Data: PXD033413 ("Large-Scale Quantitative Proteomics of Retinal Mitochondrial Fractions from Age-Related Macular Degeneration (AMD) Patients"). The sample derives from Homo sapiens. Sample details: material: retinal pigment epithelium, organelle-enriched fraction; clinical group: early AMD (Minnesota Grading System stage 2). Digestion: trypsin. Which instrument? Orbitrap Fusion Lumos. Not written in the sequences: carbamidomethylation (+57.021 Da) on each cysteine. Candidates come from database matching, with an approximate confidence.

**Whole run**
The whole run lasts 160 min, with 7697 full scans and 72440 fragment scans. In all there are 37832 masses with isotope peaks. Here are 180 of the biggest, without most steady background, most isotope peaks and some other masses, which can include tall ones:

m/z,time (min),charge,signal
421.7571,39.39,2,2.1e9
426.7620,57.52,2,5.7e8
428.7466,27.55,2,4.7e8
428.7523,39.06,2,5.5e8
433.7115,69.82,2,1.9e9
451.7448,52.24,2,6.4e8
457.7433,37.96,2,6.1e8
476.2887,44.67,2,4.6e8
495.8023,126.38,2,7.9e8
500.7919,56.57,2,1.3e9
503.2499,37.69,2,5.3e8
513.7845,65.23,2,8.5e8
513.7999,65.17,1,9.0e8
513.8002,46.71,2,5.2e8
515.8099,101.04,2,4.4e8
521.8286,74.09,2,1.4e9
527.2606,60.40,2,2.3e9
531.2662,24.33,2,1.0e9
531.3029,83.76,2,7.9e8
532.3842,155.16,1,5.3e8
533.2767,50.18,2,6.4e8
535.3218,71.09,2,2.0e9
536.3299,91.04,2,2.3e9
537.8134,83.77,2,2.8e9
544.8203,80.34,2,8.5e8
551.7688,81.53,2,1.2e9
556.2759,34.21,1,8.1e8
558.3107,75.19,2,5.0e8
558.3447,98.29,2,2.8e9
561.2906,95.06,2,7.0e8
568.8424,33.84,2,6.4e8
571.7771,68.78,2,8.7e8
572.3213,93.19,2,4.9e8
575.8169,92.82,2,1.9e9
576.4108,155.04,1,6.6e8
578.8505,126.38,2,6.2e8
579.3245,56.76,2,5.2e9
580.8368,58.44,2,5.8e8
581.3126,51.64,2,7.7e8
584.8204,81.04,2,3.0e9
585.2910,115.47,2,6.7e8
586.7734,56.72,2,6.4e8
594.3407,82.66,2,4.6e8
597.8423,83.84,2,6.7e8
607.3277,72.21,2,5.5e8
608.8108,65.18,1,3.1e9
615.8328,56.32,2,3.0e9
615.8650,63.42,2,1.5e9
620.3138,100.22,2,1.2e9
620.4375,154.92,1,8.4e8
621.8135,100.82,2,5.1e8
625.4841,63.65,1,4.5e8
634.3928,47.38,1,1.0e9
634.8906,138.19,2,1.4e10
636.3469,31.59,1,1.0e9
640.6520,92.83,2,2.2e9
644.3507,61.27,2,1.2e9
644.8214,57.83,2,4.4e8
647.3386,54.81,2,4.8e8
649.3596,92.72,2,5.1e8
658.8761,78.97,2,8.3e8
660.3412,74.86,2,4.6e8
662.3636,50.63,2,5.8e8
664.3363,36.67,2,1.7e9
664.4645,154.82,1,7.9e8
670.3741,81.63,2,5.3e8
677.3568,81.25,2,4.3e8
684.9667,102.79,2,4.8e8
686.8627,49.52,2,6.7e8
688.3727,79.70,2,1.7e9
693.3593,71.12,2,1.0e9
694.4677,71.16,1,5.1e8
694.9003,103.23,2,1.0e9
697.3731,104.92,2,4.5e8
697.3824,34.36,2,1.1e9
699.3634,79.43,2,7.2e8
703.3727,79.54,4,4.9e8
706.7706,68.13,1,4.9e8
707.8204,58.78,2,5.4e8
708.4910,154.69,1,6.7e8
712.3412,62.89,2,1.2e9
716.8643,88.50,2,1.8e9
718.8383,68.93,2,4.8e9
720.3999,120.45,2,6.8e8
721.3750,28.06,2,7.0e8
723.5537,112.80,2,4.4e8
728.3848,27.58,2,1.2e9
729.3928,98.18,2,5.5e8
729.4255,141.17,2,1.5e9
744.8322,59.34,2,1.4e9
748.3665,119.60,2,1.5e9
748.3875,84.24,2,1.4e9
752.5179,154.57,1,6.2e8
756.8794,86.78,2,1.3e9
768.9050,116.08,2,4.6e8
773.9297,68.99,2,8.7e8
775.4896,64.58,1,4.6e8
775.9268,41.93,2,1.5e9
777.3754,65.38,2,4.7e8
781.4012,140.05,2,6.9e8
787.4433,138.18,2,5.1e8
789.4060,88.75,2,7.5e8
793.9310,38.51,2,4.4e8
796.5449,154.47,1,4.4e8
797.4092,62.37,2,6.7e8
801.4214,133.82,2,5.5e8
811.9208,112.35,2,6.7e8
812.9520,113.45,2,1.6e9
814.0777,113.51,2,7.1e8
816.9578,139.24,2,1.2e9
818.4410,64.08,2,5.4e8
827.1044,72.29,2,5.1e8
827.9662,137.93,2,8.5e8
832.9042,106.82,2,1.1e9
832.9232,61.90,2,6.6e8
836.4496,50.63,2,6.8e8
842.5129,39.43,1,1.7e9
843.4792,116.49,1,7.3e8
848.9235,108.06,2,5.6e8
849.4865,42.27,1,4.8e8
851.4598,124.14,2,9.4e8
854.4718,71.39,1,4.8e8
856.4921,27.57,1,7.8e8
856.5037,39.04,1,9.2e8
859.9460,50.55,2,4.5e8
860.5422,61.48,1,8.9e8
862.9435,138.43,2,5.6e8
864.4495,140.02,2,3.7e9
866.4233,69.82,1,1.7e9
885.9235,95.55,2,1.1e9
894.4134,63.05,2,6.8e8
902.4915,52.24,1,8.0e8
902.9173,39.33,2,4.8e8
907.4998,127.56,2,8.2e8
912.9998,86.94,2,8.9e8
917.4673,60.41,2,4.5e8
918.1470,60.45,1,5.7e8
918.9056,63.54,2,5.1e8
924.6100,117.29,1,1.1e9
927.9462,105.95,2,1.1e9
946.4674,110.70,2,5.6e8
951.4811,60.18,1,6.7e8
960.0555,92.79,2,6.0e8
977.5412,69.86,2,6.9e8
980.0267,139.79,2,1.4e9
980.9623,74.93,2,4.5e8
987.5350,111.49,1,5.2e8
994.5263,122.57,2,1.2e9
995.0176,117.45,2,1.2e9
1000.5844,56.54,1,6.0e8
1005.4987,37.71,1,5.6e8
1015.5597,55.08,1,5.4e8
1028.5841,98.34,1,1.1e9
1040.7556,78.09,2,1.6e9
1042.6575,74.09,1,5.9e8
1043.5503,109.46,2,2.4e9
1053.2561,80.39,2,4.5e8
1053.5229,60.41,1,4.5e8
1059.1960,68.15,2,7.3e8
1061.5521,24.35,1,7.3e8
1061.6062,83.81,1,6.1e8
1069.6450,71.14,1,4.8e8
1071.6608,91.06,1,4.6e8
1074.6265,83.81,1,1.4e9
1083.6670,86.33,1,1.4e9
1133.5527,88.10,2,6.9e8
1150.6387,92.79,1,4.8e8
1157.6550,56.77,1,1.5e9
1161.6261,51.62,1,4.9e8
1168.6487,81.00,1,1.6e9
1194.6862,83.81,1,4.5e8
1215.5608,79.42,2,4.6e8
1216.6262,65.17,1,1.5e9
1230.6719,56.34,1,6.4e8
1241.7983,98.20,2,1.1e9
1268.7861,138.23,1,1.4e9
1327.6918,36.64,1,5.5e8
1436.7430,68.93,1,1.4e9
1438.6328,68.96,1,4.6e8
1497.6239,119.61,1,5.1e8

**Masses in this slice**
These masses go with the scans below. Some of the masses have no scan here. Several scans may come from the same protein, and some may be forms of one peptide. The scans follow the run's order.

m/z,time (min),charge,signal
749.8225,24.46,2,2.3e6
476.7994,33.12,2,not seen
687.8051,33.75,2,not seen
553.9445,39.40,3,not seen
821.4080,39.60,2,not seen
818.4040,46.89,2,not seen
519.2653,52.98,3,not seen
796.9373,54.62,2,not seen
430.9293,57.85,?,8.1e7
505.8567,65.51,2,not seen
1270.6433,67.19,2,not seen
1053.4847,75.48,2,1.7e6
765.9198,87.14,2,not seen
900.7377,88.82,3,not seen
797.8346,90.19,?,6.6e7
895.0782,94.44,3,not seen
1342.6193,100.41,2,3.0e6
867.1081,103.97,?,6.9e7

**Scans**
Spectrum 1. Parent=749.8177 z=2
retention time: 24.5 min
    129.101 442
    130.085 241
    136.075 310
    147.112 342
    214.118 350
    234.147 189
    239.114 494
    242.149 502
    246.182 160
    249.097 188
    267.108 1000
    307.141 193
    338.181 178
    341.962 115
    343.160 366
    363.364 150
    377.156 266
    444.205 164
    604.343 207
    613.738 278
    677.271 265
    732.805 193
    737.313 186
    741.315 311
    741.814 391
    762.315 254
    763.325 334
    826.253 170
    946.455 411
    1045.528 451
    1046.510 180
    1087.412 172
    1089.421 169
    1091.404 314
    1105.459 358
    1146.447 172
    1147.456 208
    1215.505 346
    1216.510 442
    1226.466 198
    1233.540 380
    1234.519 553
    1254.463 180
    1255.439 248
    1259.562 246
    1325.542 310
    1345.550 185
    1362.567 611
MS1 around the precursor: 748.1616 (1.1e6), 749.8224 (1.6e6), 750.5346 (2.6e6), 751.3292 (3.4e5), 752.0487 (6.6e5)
Sequence: not identified

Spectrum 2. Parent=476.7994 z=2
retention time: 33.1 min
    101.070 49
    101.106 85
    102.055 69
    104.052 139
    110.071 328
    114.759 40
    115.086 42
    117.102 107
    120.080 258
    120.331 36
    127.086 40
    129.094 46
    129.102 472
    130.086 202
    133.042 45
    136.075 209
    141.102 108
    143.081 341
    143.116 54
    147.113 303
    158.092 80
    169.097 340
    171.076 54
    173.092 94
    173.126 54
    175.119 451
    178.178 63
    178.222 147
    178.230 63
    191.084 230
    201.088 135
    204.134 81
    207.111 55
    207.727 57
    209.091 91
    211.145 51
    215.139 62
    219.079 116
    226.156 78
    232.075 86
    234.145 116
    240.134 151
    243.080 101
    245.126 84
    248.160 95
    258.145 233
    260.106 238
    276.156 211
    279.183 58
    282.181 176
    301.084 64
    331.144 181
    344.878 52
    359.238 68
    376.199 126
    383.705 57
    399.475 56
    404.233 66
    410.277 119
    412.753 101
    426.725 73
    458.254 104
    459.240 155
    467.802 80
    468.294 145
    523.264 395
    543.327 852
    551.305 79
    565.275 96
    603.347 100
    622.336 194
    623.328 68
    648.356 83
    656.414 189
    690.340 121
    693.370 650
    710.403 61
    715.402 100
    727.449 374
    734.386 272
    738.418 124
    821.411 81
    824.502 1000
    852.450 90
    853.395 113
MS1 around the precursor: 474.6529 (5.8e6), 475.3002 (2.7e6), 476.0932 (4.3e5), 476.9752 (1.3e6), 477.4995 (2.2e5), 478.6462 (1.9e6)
Sequence: KPALPALSR
Certainty: secure, 99%
Source protein: Mitochondrial fission regulator 1-like (MTFR1L, Q9H019)
Fragment annotation: 101.106 a1; 158.092 y1-NH3; 175.119 y1; 226.156 b2; 245.126 y2-NH3; 279.183 b3-H2O; 282.181 PAL internal; 410.277 b4; 412.753 y8(2+); 467.802 precursor-H2O(2+); 468.294 precursor-NH3(2+); 543.327 y5; 656.414 y6; 727.449 y7; 824.502 y8
Likely interfering peptide: VCAVFGGSR, charge 2, m/z 476.74; its peaks: 260.106 b2; 331.144 b3; 523.264 y5; 622.336 y6; 693.370 y7

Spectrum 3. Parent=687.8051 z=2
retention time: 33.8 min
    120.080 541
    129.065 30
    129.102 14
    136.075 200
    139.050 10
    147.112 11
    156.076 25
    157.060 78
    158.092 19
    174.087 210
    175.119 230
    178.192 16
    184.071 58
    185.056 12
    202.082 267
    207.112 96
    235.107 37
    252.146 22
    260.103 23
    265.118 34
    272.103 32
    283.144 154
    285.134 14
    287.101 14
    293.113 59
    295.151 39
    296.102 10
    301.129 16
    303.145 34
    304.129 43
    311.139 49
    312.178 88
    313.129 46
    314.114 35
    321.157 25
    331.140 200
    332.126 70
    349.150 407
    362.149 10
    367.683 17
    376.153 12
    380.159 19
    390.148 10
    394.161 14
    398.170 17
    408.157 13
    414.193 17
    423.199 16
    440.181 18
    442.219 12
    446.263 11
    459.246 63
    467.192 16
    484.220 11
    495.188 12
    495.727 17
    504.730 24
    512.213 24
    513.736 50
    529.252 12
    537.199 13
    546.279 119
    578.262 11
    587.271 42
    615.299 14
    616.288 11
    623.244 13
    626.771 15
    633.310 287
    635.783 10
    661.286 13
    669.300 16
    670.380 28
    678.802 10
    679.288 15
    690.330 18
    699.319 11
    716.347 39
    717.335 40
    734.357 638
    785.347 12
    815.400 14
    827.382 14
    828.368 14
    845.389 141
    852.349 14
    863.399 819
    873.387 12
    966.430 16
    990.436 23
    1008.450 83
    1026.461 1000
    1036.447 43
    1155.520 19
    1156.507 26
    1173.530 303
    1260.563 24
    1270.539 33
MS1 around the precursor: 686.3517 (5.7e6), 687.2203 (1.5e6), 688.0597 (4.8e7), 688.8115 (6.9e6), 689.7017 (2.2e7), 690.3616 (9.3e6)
Sequence: NSFYETSSFHR
Certainty: secure, 99%
Source protein: Lecithin retinol acyltransferase (LRAT, O95237)
Fragment annotation: 120.080 immonium F; 136.075 immonium Y; 158.092 y1-NH3; 174.087 a2; 175.119 y1; 184.071 b2-H2O; 185.056 b2-NH3; 202.082 b2; 207.112 SF-CO internal; 235.107 SF internal; 265.118 YE-CO internal; 283.144 FY-CO internal; 285.134 FH internal; 293.113 YE internal; 295.151 y2-NH3; 311.139 FY internal; 312.178 y2; 321.157 a3; 331.140 b3-H2O; 332.126 b3-NH3; 349.150 b3; 367.683 y6(2+); 376.153 YET-H2O internal; 380.159 SFY-H2O internal; 394.161 YET internal; 398.170 SFY internal; 423.199 y7-H2O(2+); 440.181 FYE internal; 442.219 y3-NH3; 459.246 y3; 484.220 a4; 495.188 b4-NH3; 504.730 y8-H2O(2+); 512.213 b4; 513.736 y8(2+); 529.252 y4-NH3; 546.279 y4; 578.262 y9-H2O(2+); 587.271 y9(2+); 615.299 y5-H2O; 616.288 y5-NH3; 623.244 b5-H2O; 633.310 y5; 678.802 precursor-H2O(2+); 679.288 precursor-NH3(2+); 716.347 y6-H2O; 717.335 y6-NH3; 734.357 y6; 845.389 y7-H2O; 863.399 y7; 1008.450 y8-H2O; 1026.461 y8; 1155.520 y9-H2O; 1156.507 y9-NH3; 1173.530 y9; 1260.563 y10

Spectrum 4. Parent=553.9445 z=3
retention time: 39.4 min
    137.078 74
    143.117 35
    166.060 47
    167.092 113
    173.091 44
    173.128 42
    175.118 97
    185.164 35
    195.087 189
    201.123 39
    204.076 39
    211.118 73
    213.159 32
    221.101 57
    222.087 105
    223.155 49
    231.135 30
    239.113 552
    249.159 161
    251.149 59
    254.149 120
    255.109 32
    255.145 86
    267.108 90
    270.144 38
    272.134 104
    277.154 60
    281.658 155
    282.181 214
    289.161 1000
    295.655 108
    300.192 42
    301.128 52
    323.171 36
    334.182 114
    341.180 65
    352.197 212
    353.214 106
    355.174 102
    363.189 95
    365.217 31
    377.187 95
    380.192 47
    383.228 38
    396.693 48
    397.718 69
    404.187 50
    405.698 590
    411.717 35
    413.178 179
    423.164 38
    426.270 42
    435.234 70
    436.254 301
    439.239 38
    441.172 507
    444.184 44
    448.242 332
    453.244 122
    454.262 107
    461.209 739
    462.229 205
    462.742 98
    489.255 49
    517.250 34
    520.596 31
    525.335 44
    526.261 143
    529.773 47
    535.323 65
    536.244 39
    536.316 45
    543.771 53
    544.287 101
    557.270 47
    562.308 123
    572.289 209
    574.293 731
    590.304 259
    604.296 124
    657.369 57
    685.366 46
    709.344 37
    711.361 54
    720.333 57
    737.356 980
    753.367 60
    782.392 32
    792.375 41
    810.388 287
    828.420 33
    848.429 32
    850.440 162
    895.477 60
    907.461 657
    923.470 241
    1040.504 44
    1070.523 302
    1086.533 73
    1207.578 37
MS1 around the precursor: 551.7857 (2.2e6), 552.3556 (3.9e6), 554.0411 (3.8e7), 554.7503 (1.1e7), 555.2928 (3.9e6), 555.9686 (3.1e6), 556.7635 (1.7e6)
Sequence: THLTHYGIYLGDNR
Certainty: secure, 99%
Source protein: Lecithin retinol acyltransferase (LRAT, O95237)
Fragment annotation: 175.118 y1; 211.118 a2; 221.101 b2-H2O; 223.155 HL-CO internal; 239.113 b2; 249.159 IY-CO internal; 251.149 HL internal; 272.134 y2-NH3; 277.154 IY internal; 289.161 y2; 295.655 b5(2+); 301.128 HY internal; 352.197 b3; 377.187 b6(2+); 396.693 b7-H2O(2+); 404.187 y3; 405.698 b7(2+); 435.234 b4-H2O; 444.184 y4-NH3; 453.244 b4; 461.209 y4; 489.255 HLTH internal; 543.771 b9(2+); 557.270 y5-NH3; 562.308 a5; 572.289 b5-H2O; 574.293 y5; 590.304 b5; 604.296 y10(2+); 711.361 y12(2+); 720.333 y6-NH3; 737.356 y6; 753.367 b6; 782.392 a7; 792.375 b7-H2O; 810.388 b7; 850.440 y7; 895.477 a8; 907.461 y8; 923.470 b8; 1070.523 y9; 1086.533 b9; 1207.578 y10

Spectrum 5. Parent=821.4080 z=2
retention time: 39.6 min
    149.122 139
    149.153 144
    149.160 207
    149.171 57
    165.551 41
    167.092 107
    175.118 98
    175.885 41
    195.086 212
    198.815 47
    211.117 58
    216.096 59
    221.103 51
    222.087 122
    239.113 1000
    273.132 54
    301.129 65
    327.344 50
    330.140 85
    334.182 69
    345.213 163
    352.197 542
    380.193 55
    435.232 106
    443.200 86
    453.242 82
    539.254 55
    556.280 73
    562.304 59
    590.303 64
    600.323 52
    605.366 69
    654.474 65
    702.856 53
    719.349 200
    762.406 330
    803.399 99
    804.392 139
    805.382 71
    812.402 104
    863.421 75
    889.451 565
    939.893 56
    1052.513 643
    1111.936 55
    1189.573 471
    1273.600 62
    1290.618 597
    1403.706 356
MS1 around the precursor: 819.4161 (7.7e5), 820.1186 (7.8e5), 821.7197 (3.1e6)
Against scan 4, this peptide measures about 18.01 Da lighter. The peaks in common include scan 4's b2, b3, b4, b5 and y1. Shifted by that mass: scan 4's y4 to 443.200, y5 to 556.280, y6 to 719.349, y8 to 889.451, y9 to 1052.513.
Sequence: THLTHYGIYLGD[Dehydrated]NR
Certainty: probable, 85%
Competing matches: anything else - outside chance, 15%
Source protein: Lecithin retinol acyltransferase (LRAT, O95237)
Fragment annotation: 175.118 y1; 211.117 a2; 221.103 b2-H2O; 239.113 b2; 273.132 HY-CO internal; 301.129 HY internal; 334.182 b3-H2O; 352.197 b3; 435.232 b4-H2O; 443.200 y4; 453.242 b4; 539.254 y5-NH3; 556.280 y5; 590.303 b5; 719.349 y6; 812.402 precursor-H2O(2+); 889.451 y8; 1052.513 y9; 1189.573 y10; 1273.600 y11-NH3; 1290.618 y11; 1403.706 y12

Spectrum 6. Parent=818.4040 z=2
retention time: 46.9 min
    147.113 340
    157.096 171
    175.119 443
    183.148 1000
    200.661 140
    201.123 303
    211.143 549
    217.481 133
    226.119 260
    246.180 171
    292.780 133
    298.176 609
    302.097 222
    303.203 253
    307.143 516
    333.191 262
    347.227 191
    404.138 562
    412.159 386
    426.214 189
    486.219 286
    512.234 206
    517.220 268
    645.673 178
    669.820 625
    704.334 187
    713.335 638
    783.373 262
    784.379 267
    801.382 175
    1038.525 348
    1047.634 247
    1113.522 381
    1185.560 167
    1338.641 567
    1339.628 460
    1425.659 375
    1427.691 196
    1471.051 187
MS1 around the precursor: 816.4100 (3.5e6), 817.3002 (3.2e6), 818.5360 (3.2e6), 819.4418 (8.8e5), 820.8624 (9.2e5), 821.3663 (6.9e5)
Sequence: PISPQSDKFCETVK
Certainty: secure, 99%
Source protein: Lecithin retinol acyltransferase (LRAT, O95237)
Fragment annotation: 147.113 y1; 183.148 a2; 201.123 IS internal; 211.143 b2; 226.119 PQ internal; 246.180 y2; 298.176 b3; 347.227 y3; 669.820 y11(2+); 704.334 y12-H2O(2+); 713.335 y12(2+); 783.373 y6; 784.379 y6+i; 1113.522 y9; 1338.641 y11; 1425.659 y12

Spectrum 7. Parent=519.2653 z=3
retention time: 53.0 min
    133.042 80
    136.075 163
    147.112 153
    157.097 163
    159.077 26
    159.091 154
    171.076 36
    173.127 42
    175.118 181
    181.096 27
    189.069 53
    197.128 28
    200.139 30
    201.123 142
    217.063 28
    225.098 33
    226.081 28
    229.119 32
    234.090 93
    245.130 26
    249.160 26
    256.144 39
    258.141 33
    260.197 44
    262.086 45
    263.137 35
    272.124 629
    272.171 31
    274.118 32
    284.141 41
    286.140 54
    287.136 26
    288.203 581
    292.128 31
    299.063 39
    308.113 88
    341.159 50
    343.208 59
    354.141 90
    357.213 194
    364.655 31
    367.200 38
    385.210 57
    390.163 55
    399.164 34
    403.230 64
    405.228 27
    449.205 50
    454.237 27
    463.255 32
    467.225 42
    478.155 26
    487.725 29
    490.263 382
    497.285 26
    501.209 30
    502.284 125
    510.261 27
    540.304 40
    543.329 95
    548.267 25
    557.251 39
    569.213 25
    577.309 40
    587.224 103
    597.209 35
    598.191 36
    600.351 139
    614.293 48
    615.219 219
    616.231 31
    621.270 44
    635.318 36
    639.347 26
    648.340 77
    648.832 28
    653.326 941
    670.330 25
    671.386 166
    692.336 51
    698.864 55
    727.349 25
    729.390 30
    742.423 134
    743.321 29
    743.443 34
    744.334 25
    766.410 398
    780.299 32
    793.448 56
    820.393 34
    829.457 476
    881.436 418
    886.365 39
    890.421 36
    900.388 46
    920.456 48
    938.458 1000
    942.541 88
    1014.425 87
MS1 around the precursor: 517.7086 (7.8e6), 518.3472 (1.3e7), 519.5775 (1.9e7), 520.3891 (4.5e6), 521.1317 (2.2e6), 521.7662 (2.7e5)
Sequence: VTCRVGDLYSDLR selected as M+2
Certainty: secure, 99%
Source protein: Spectrin beta chain, non-erythrocytic 2 (SPTBN2, O15020)
Fragment annotation: 133.042 immonium C(cam); 136.075 immonium Y; 157.097 VG internal; 173.127 a2; 175.118 y1; 201.123 b2; 229.119 DL internal; 234.090 TC-CO internal; 262.086 TC internal; 272.124 VGD internal; 286.140 GDL internal; 288.203 y2; 385.210 VGDL internal; 403.230 y3; 449.205 GDLY internal; 490.263 y4; 510.261 y9-H2O(2+); 635.318 y5-H2O; 653.326 y5; 766.410 y6; 881.436 y7; 938.458 y8

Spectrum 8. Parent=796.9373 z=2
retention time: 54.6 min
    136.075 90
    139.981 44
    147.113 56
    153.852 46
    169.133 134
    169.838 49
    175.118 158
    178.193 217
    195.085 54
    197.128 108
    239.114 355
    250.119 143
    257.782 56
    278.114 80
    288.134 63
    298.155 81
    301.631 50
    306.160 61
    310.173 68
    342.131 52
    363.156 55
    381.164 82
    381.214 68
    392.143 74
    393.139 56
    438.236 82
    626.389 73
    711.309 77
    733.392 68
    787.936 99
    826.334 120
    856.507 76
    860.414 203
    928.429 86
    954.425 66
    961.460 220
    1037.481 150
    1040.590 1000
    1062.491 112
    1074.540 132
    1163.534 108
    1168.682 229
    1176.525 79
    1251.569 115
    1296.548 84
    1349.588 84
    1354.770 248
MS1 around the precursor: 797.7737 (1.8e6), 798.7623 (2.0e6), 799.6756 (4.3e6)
Sequence: HTWKPSPLIVMQR
Certainty: probable, 90%
Source protein: Mitochondrial fission regulator 1-like (MTFR1L, Q9H019)
Fragment annotation: 175.118 y1; 239.114 b2; 787.936 precursor-H2O(2+); 856.507 y7; 1040.590 y9; 1168.682 y10; 1354.770 y11

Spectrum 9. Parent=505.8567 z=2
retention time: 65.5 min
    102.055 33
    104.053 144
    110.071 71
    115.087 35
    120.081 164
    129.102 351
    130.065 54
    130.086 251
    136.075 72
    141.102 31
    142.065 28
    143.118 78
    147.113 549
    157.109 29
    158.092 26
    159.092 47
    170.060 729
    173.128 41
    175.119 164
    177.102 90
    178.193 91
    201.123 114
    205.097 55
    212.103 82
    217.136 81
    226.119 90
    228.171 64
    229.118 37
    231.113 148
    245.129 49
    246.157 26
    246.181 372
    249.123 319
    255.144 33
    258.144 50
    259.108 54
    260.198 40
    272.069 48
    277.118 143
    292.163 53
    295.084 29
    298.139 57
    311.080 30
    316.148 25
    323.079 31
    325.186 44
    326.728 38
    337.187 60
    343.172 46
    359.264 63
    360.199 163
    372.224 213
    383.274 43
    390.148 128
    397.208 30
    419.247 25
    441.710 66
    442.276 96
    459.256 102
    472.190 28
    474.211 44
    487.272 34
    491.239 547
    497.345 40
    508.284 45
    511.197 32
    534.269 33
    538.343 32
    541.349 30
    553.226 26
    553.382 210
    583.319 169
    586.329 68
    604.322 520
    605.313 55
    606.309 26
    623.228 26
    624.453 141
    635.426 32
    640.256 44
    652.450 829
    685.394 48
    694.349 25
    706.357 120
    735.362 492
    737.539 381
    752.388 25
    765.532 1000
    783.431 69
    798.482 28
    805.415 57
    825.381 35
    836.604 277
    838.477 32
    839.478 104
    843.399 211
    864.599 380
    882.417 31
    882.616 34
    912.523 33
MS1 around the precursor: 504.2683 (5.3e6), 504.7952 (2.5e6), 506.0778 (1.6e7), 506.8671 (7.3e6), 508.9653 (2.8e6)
Sequence: RLILGVIVK
Certainty: secure, 98%
Source protein: Lecithin retinol acyltransferase (LRAT, O95237)
Fragment annotation: 129.102 y1-H2O; 130.086 y1-NH3; 147.113 y1; 228.171 y2-H2O; 246.181 y2; 326.728 b6(2+); 359.264 y3; 383.274 b3; 497.345 precursor-NH3(2+); 553.382 b5; 624.453 a6; 635.426 b6-NH3; 652.450 b6; 737.539 a7; 765.532 b7; 836.604 a8; 864.599 b8
Likely interfering peptide: EFMLMNAR, charge 2, m/z 506.24; its peaks: 175.119 y1; 246.157 y2; 277.118 b2; 360.199 y3; 491.239 y4; 604.322 y5; 735.362 y6

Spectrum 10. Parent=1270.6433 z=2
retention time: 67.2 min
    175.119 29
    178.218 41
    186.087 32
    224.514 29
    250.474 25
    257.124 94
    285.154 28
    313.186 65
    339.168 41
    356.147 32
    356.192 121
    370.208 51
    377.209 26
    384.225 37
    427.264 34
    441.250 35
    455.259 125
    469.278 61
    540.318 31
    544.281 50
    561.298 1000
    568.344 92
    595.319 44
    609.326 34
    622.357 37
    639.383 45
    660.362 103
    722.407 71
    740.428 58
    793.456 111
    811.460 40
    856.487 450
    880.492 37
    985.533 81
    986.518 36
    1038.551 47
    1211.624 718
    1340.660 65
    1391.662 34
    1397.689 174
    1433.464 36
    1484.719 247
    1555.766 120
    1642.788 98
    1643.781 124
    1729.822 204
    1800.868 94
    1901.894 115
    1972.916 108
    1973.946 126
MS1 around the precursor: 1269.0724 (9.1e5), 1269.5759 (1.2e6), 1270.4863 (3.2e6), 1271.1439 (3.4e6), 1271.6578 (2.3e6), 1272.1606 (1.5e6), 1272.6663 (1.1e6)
Sequence: VVNAAIATASSASGEPEEPVVPSTTR
Certainty: secure, 99%
Source protein: Spectrin beta chain, non-erythrocytic 2 (SPTBN2, O15020)
Fragment annotation: 175.119 y1; 186.087 NA internal; 257.124 NAA internal; 285.154 VNA internal; 313.186 b3; 356.147 EPE internal; 356.192 VNAA internal; 370.208 NAAI internal; 377.209 y3; 384.225 b4; 427.264 a5; 455.259 b5; 544.281 y5-NH3; 561.298 y5; 568.344 b6; 622.357 b7-NH3; 639.383 b7; 660.362 y6; 722.407 b8-H2O; 740.428 b8; 793.456 b9-H2O; 811.460 b9; 856.487 y8; 880.492 b10-H2O; 985.533 b11; 1038.551 b12-H2O; 1211.624 y11; 1340.660 y12; 1397.689 y13; 1484.719 y14; 1555.766 b17; 1642.788 y16; 1643.781 y16+i; 1729.822 y17; 1800.868 y18; 1901.894 y19; 1972.916 y20

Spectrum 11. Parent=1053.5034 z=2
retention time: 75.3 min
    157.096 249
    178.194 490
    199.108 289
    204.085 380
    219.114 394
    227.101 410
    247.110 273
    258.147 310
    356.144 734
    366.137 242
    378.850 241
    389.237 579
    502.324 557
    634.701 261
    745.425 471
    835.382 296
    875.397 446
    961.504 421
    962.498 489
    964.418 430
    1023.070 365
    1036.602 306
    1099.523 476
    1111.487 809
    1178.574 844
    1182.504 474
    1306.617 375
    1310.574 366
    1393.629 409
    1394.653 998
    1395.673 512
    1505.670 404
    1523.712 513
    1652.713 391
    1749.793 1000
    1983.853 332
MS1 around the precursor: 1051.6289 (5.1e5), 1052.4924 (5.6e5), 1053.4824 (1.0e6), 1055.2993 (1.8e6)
Sequence: not identified

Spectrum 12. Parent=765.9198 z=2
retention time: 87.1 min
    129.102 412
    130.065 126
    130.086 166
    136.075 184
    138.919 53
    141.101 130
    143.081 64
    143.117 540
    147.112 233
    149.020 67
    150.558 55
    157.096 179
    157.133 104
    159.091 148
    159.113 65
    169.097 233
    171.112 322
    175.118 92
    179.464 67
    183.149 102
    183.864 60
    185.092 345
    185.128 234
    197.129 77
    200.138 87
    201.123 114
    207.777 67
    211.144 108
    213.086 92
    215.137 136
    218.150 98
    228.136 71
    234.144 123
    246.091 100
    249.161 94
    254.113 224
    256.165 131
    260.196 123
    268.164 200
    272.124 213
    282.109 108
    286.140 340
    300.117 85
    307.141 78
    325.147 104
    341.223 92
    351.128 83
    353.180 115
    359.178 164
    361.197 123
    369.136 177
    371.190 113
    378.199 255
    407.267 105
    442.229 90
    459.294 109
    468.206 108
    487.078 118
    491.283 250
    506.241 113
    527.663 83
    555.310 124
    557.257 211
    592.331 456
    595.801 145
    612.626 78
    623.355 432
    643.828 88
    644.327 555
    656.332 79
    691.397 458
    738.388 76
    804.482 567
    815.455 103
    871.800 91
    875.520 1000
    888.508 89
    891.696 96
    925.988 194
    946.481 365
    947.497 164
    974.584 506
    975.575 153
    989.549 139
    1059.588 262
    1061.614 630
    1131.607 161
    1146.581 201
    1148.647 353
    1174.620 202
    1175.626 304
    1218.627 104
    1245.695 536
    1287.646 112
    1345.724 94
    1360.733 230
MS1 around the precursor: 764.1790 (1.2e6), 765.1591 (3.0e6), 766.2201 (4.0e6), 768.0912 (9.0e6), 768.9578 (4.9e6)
Sequence: AVDPSSVALVTLGSSK
Certainty: secure, 99%
Source protein: Nuclear pore membrane glycoprotein 210 (NUP210, Q8TEM1)
Fragment annotation: 129.102 y1-H2O; 130.086 y1-NH3; 143.117 a2; 147.112 y1; 157.096 PS-CO internal; 157.133 AL-CO internal; 171.112 b2; 185.092 PS internal; 185.128 AL internal; 197.129 TL-H2O internal; 201.123 VT internal; 213.086 DP internal; 215.137 TL internal; 234.144 y2; 254.113 PSS-H2O internal; 272.124 PSS internal; 282.109 DPS-H2O internal; 286.140 b3; 300.117 DPS internal; 371.190 PSSV internal; 378.199 y4; 442.229 PSSVA internal; 491.283 y5; 555.310 PSSVAL internal; 557.257 b6; 592.331 y6; 623.355 y13(2+); 656.332 b7; 691.397 y7; 804.482 y8; 875.520 y9; 974.584 y10; 1061.614 y11; 1148.647 y12; 1245.695 y13; 1360.733 y14

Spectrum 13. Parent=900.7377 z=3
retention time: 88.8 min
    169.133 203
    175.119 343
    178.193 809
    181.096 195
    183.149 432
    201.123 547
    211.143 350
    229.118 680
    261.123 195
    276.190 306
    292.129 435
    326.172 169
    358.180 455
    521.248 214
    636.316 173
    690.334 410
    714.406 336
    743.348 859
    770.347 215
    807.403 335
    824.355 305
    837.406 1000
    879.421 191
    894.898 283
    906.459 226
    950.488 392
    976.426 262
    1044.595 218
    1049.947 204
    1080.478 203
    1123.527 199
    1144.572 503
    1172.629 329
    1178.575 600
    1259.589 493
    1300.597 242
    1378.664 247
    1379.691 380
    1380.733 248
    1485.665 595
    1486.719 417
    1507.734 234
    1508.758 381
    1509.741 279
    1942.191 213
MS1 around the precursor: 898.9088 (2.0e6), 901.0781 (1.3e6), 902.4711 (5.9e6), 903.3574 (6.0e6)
Sequence: VEYPIM[Oxidation]YSTDPEN[Deamidated]GHIFNCIQR
Certainty: secure, 98%
Source protein: Glutathione S-transferase 3, mitochondrial (MGST3, O14880)
Fragment annotation: 175.119 y1; 183.149 PI-CO internal; 201.123 a2; 211.143 PI internal; 229.118 b2; 261.123 YP internal; 358.180 PIM[Oxidation] internal; 690.334 y5; 743.348 y12(2+); 770.347 y19(3+); 837.406 y6; 894.898 y15(2+); 950.488 y7; 976.426 y16(2+); 1049.947 y17(2+); 1144.572 y9; 1259.589 y10

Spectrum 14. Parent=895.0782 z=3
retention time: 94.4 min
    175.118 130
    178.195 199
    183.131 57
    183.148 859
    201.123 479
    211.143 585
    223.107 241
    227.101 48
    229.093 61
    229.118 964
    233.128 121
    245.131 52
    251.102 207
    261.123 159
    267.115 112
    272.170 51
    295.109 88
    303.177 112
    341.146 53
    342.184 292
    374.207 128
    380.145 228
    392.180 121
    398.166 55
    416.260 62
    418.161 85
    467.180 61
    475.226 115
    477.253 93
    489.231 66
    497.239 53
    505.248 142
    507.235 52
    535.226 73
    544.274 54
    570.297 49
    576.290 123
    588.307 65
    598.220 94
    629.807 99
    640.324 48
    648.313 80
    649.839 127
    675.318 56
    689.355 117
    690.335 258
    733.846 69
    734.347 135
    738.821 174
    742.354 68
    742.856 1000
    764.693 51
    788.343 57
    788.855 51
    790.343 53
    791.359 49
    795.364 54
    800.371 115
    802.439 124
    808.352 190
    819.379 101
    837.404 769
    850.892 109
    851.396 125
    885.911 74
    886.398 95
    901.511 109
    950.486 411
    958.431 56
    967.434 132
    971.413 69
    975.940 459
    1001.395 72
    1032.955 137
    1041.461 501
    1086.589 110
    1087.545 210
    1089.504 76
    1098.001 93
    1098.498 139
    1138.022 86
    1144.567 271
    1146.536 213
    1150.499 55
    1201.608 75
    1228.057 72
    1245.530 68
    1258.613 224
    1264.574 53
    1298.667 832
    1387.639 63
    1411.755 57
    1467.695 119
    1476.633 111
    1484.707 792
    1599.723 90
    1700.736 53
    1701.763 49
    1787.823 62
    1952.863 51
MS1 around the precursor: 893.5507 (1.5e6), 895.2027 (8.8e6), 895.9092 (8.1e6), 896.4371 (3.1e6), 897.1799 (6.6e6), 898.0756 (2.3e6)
Relative to scan 13, the neutral mass is about 16.98 Da lighter. Shared peaks include scan 13's b2, y1, y5, y6, y7 and y9. Moved by the same mass, divided by the ion's charge: that scan's y17(2+) to 1041.461, y19(3+) to 764.693.
Sequence: VEYPIMYSTDPENGHIFNCIQR
Certainty: secure, 99%
Source protein: Glutathione S-transferase 3, mitochondrial (MGST3, O14880)
Fragment annotation: 175.118 y1; 183.148 PI-CO internal; 201.123 a2; 211.143 PI internal; 223.107 YS-CO internal; 227.101 PE internal; 229.118 b2; 233.128 YP-CO internal; 245.131 IM internal; 251.102 YS internal; 261.123 YP internal; 267.115 MY-CO internal; 295.109 MY internal; 303.177 y2; 341.146 PEN internal; 342.184 PIM internal; 374.207 YPI internal; 392.180 b3; 398.166 PENG internal; 416.260 y3; 467.180 YSTD internal; 489.231 b4; 505.248 YPIM internal; 535.226 PENGH internal; 544.274 y8(2+); 576.290 y4; 629.807 y10(2+); 648.313 PENGHI internal; 690.335 y5; 733.846 y12-H2O(2+); 734.347 y12-NH3(2+); 742.856 y12(2+); 764.693 y19(3+); 791.359 y13-H2O(2+); 800.371 y13(2+); 837.404 y6; 850.892 y14(2+); 851.396 y14(2+)+i; 950.486 y7; 967.434 y16-NH3(2+); 975.940 y16(2+); 1032.955 y17-NH3(2+); 1041.461 y17(2+); 1087.545 y8; 1098.001 y18(2+); 1098.498 y18(2+)+i; 1138.022 y19-NH3(2+); 1144.567 y9; 1146.536 y19(2+); 1228.057 y20(2+); 1258.613 y10; 1387.639 y11; 1484.707 y12; 1599.723 y13; 1787.823 y15

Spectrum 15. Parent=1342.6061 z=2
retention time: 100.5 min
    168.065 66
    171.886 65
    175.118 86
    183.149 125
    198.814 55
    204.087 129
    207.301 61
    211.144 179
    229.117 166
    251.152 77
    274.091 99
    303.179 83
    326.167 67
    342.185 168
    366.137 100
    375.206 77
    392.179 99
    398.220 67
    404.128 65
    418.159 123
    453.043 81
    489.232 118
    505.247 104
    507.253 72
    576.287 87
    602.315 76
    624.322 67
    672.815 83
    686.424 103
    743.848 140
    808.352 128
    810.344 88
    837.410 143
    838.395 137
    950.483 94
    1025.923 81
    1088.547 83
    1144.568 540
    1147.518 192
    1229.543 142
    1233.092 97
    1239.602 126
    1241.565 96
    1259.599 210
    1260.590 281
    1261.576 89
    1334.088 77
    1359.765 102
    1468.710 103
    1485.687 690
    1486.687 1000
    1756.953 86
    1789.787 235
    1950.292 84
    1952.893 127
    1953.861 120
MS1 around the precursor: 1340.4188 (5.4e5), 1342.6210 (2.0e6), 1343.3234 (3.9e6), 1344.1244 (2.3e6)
Sequence: VEYPIMYSTDPEN[Deamidated]GHIFNCIQR
Certainty: uncertain, 40%
Competing matches: anything else - uncertain, 60%
Source protein: Glutathione S-transferase 3, mitochondrial (MGST3, O14880), if the peptide is right
Fragment annotation: 175.118 y1; 229.117 b2; 303.179 y2; 342.185 PIM internal; 392.179 b3; 398.220 HIF internal; 489.232 b4; 505.247 YPIM internal; 576.287 y4; 602.315 b5; 837.410 y6; 950.483 y7; 1144.568 y9; 1259.599 y10; 1334.088 precursor-NH3(2+); 1485.687 y12; 1486.687 y12+i

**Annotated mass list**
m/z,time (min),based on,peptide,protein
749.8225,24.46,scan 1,not assigned,-
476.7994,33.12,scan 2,KPALPALSR,MTFR1L
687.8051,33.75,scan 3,NSFYETSSFHR,LRAT
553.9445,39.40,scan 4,THLTHYGIYLGDNR,LRAT
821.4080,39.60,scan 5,THLTHYGIYLGD[Dehydrated]NR,LRAT
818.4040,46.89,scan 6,PISPQSDKFCETVK,LRAT
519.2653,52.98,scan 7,VTCRVGDLYSDLR selected as M+2,SPTBN2
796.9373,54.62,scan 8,HTWKPSPLIVMQR,MTFR1L
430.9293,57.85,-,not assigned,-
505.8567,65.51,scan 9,RLILGVIVK,LRAT
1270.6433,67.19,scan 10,VVNAAIATASSASGEPEEPVVPSTTR,SPTBN2
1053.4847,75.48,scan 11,not assigned,-
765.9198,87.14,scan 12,AVDPSSVALVTLGSSK,NUP210
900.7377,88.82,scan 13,VEYPIM[Oxidation]YSTDPEN[Deamidated]GHIFNCIQR,MGST3
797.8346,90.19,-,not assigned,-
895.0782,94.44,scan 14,VEYPIMYSTDPENGHIFNCIQR,MGST3
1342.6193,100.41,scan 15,VEYPIMYSTDPEN[Deamidated]GHIFNCIQR (only a guess),"MGST3, if the peptide is right"
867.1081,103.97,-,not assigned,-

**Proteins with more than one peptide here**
- Scans 2 and 8: 2 peptides of Mitochondrial fission regulator 1-like (MTFR1L, Q9H019). These scans cover residues 88-100 and 119-127 of its 292 residues.
- Scans 3, 4, 5, 6 and 9: 4 peptides of Lecithin retinol acyltransferase (LRAT, O95237). These scans cover residues 37-47, 56-69, 96-104 and 173-186 of its 230 residues.
- Scans 7 and 10: 2 peptides of Spectrin beta chain, non-erythrocytic 2 (SPTBN2, O15020). These scans cover residues 74-86 and 2322-2347 of its 2390 residues.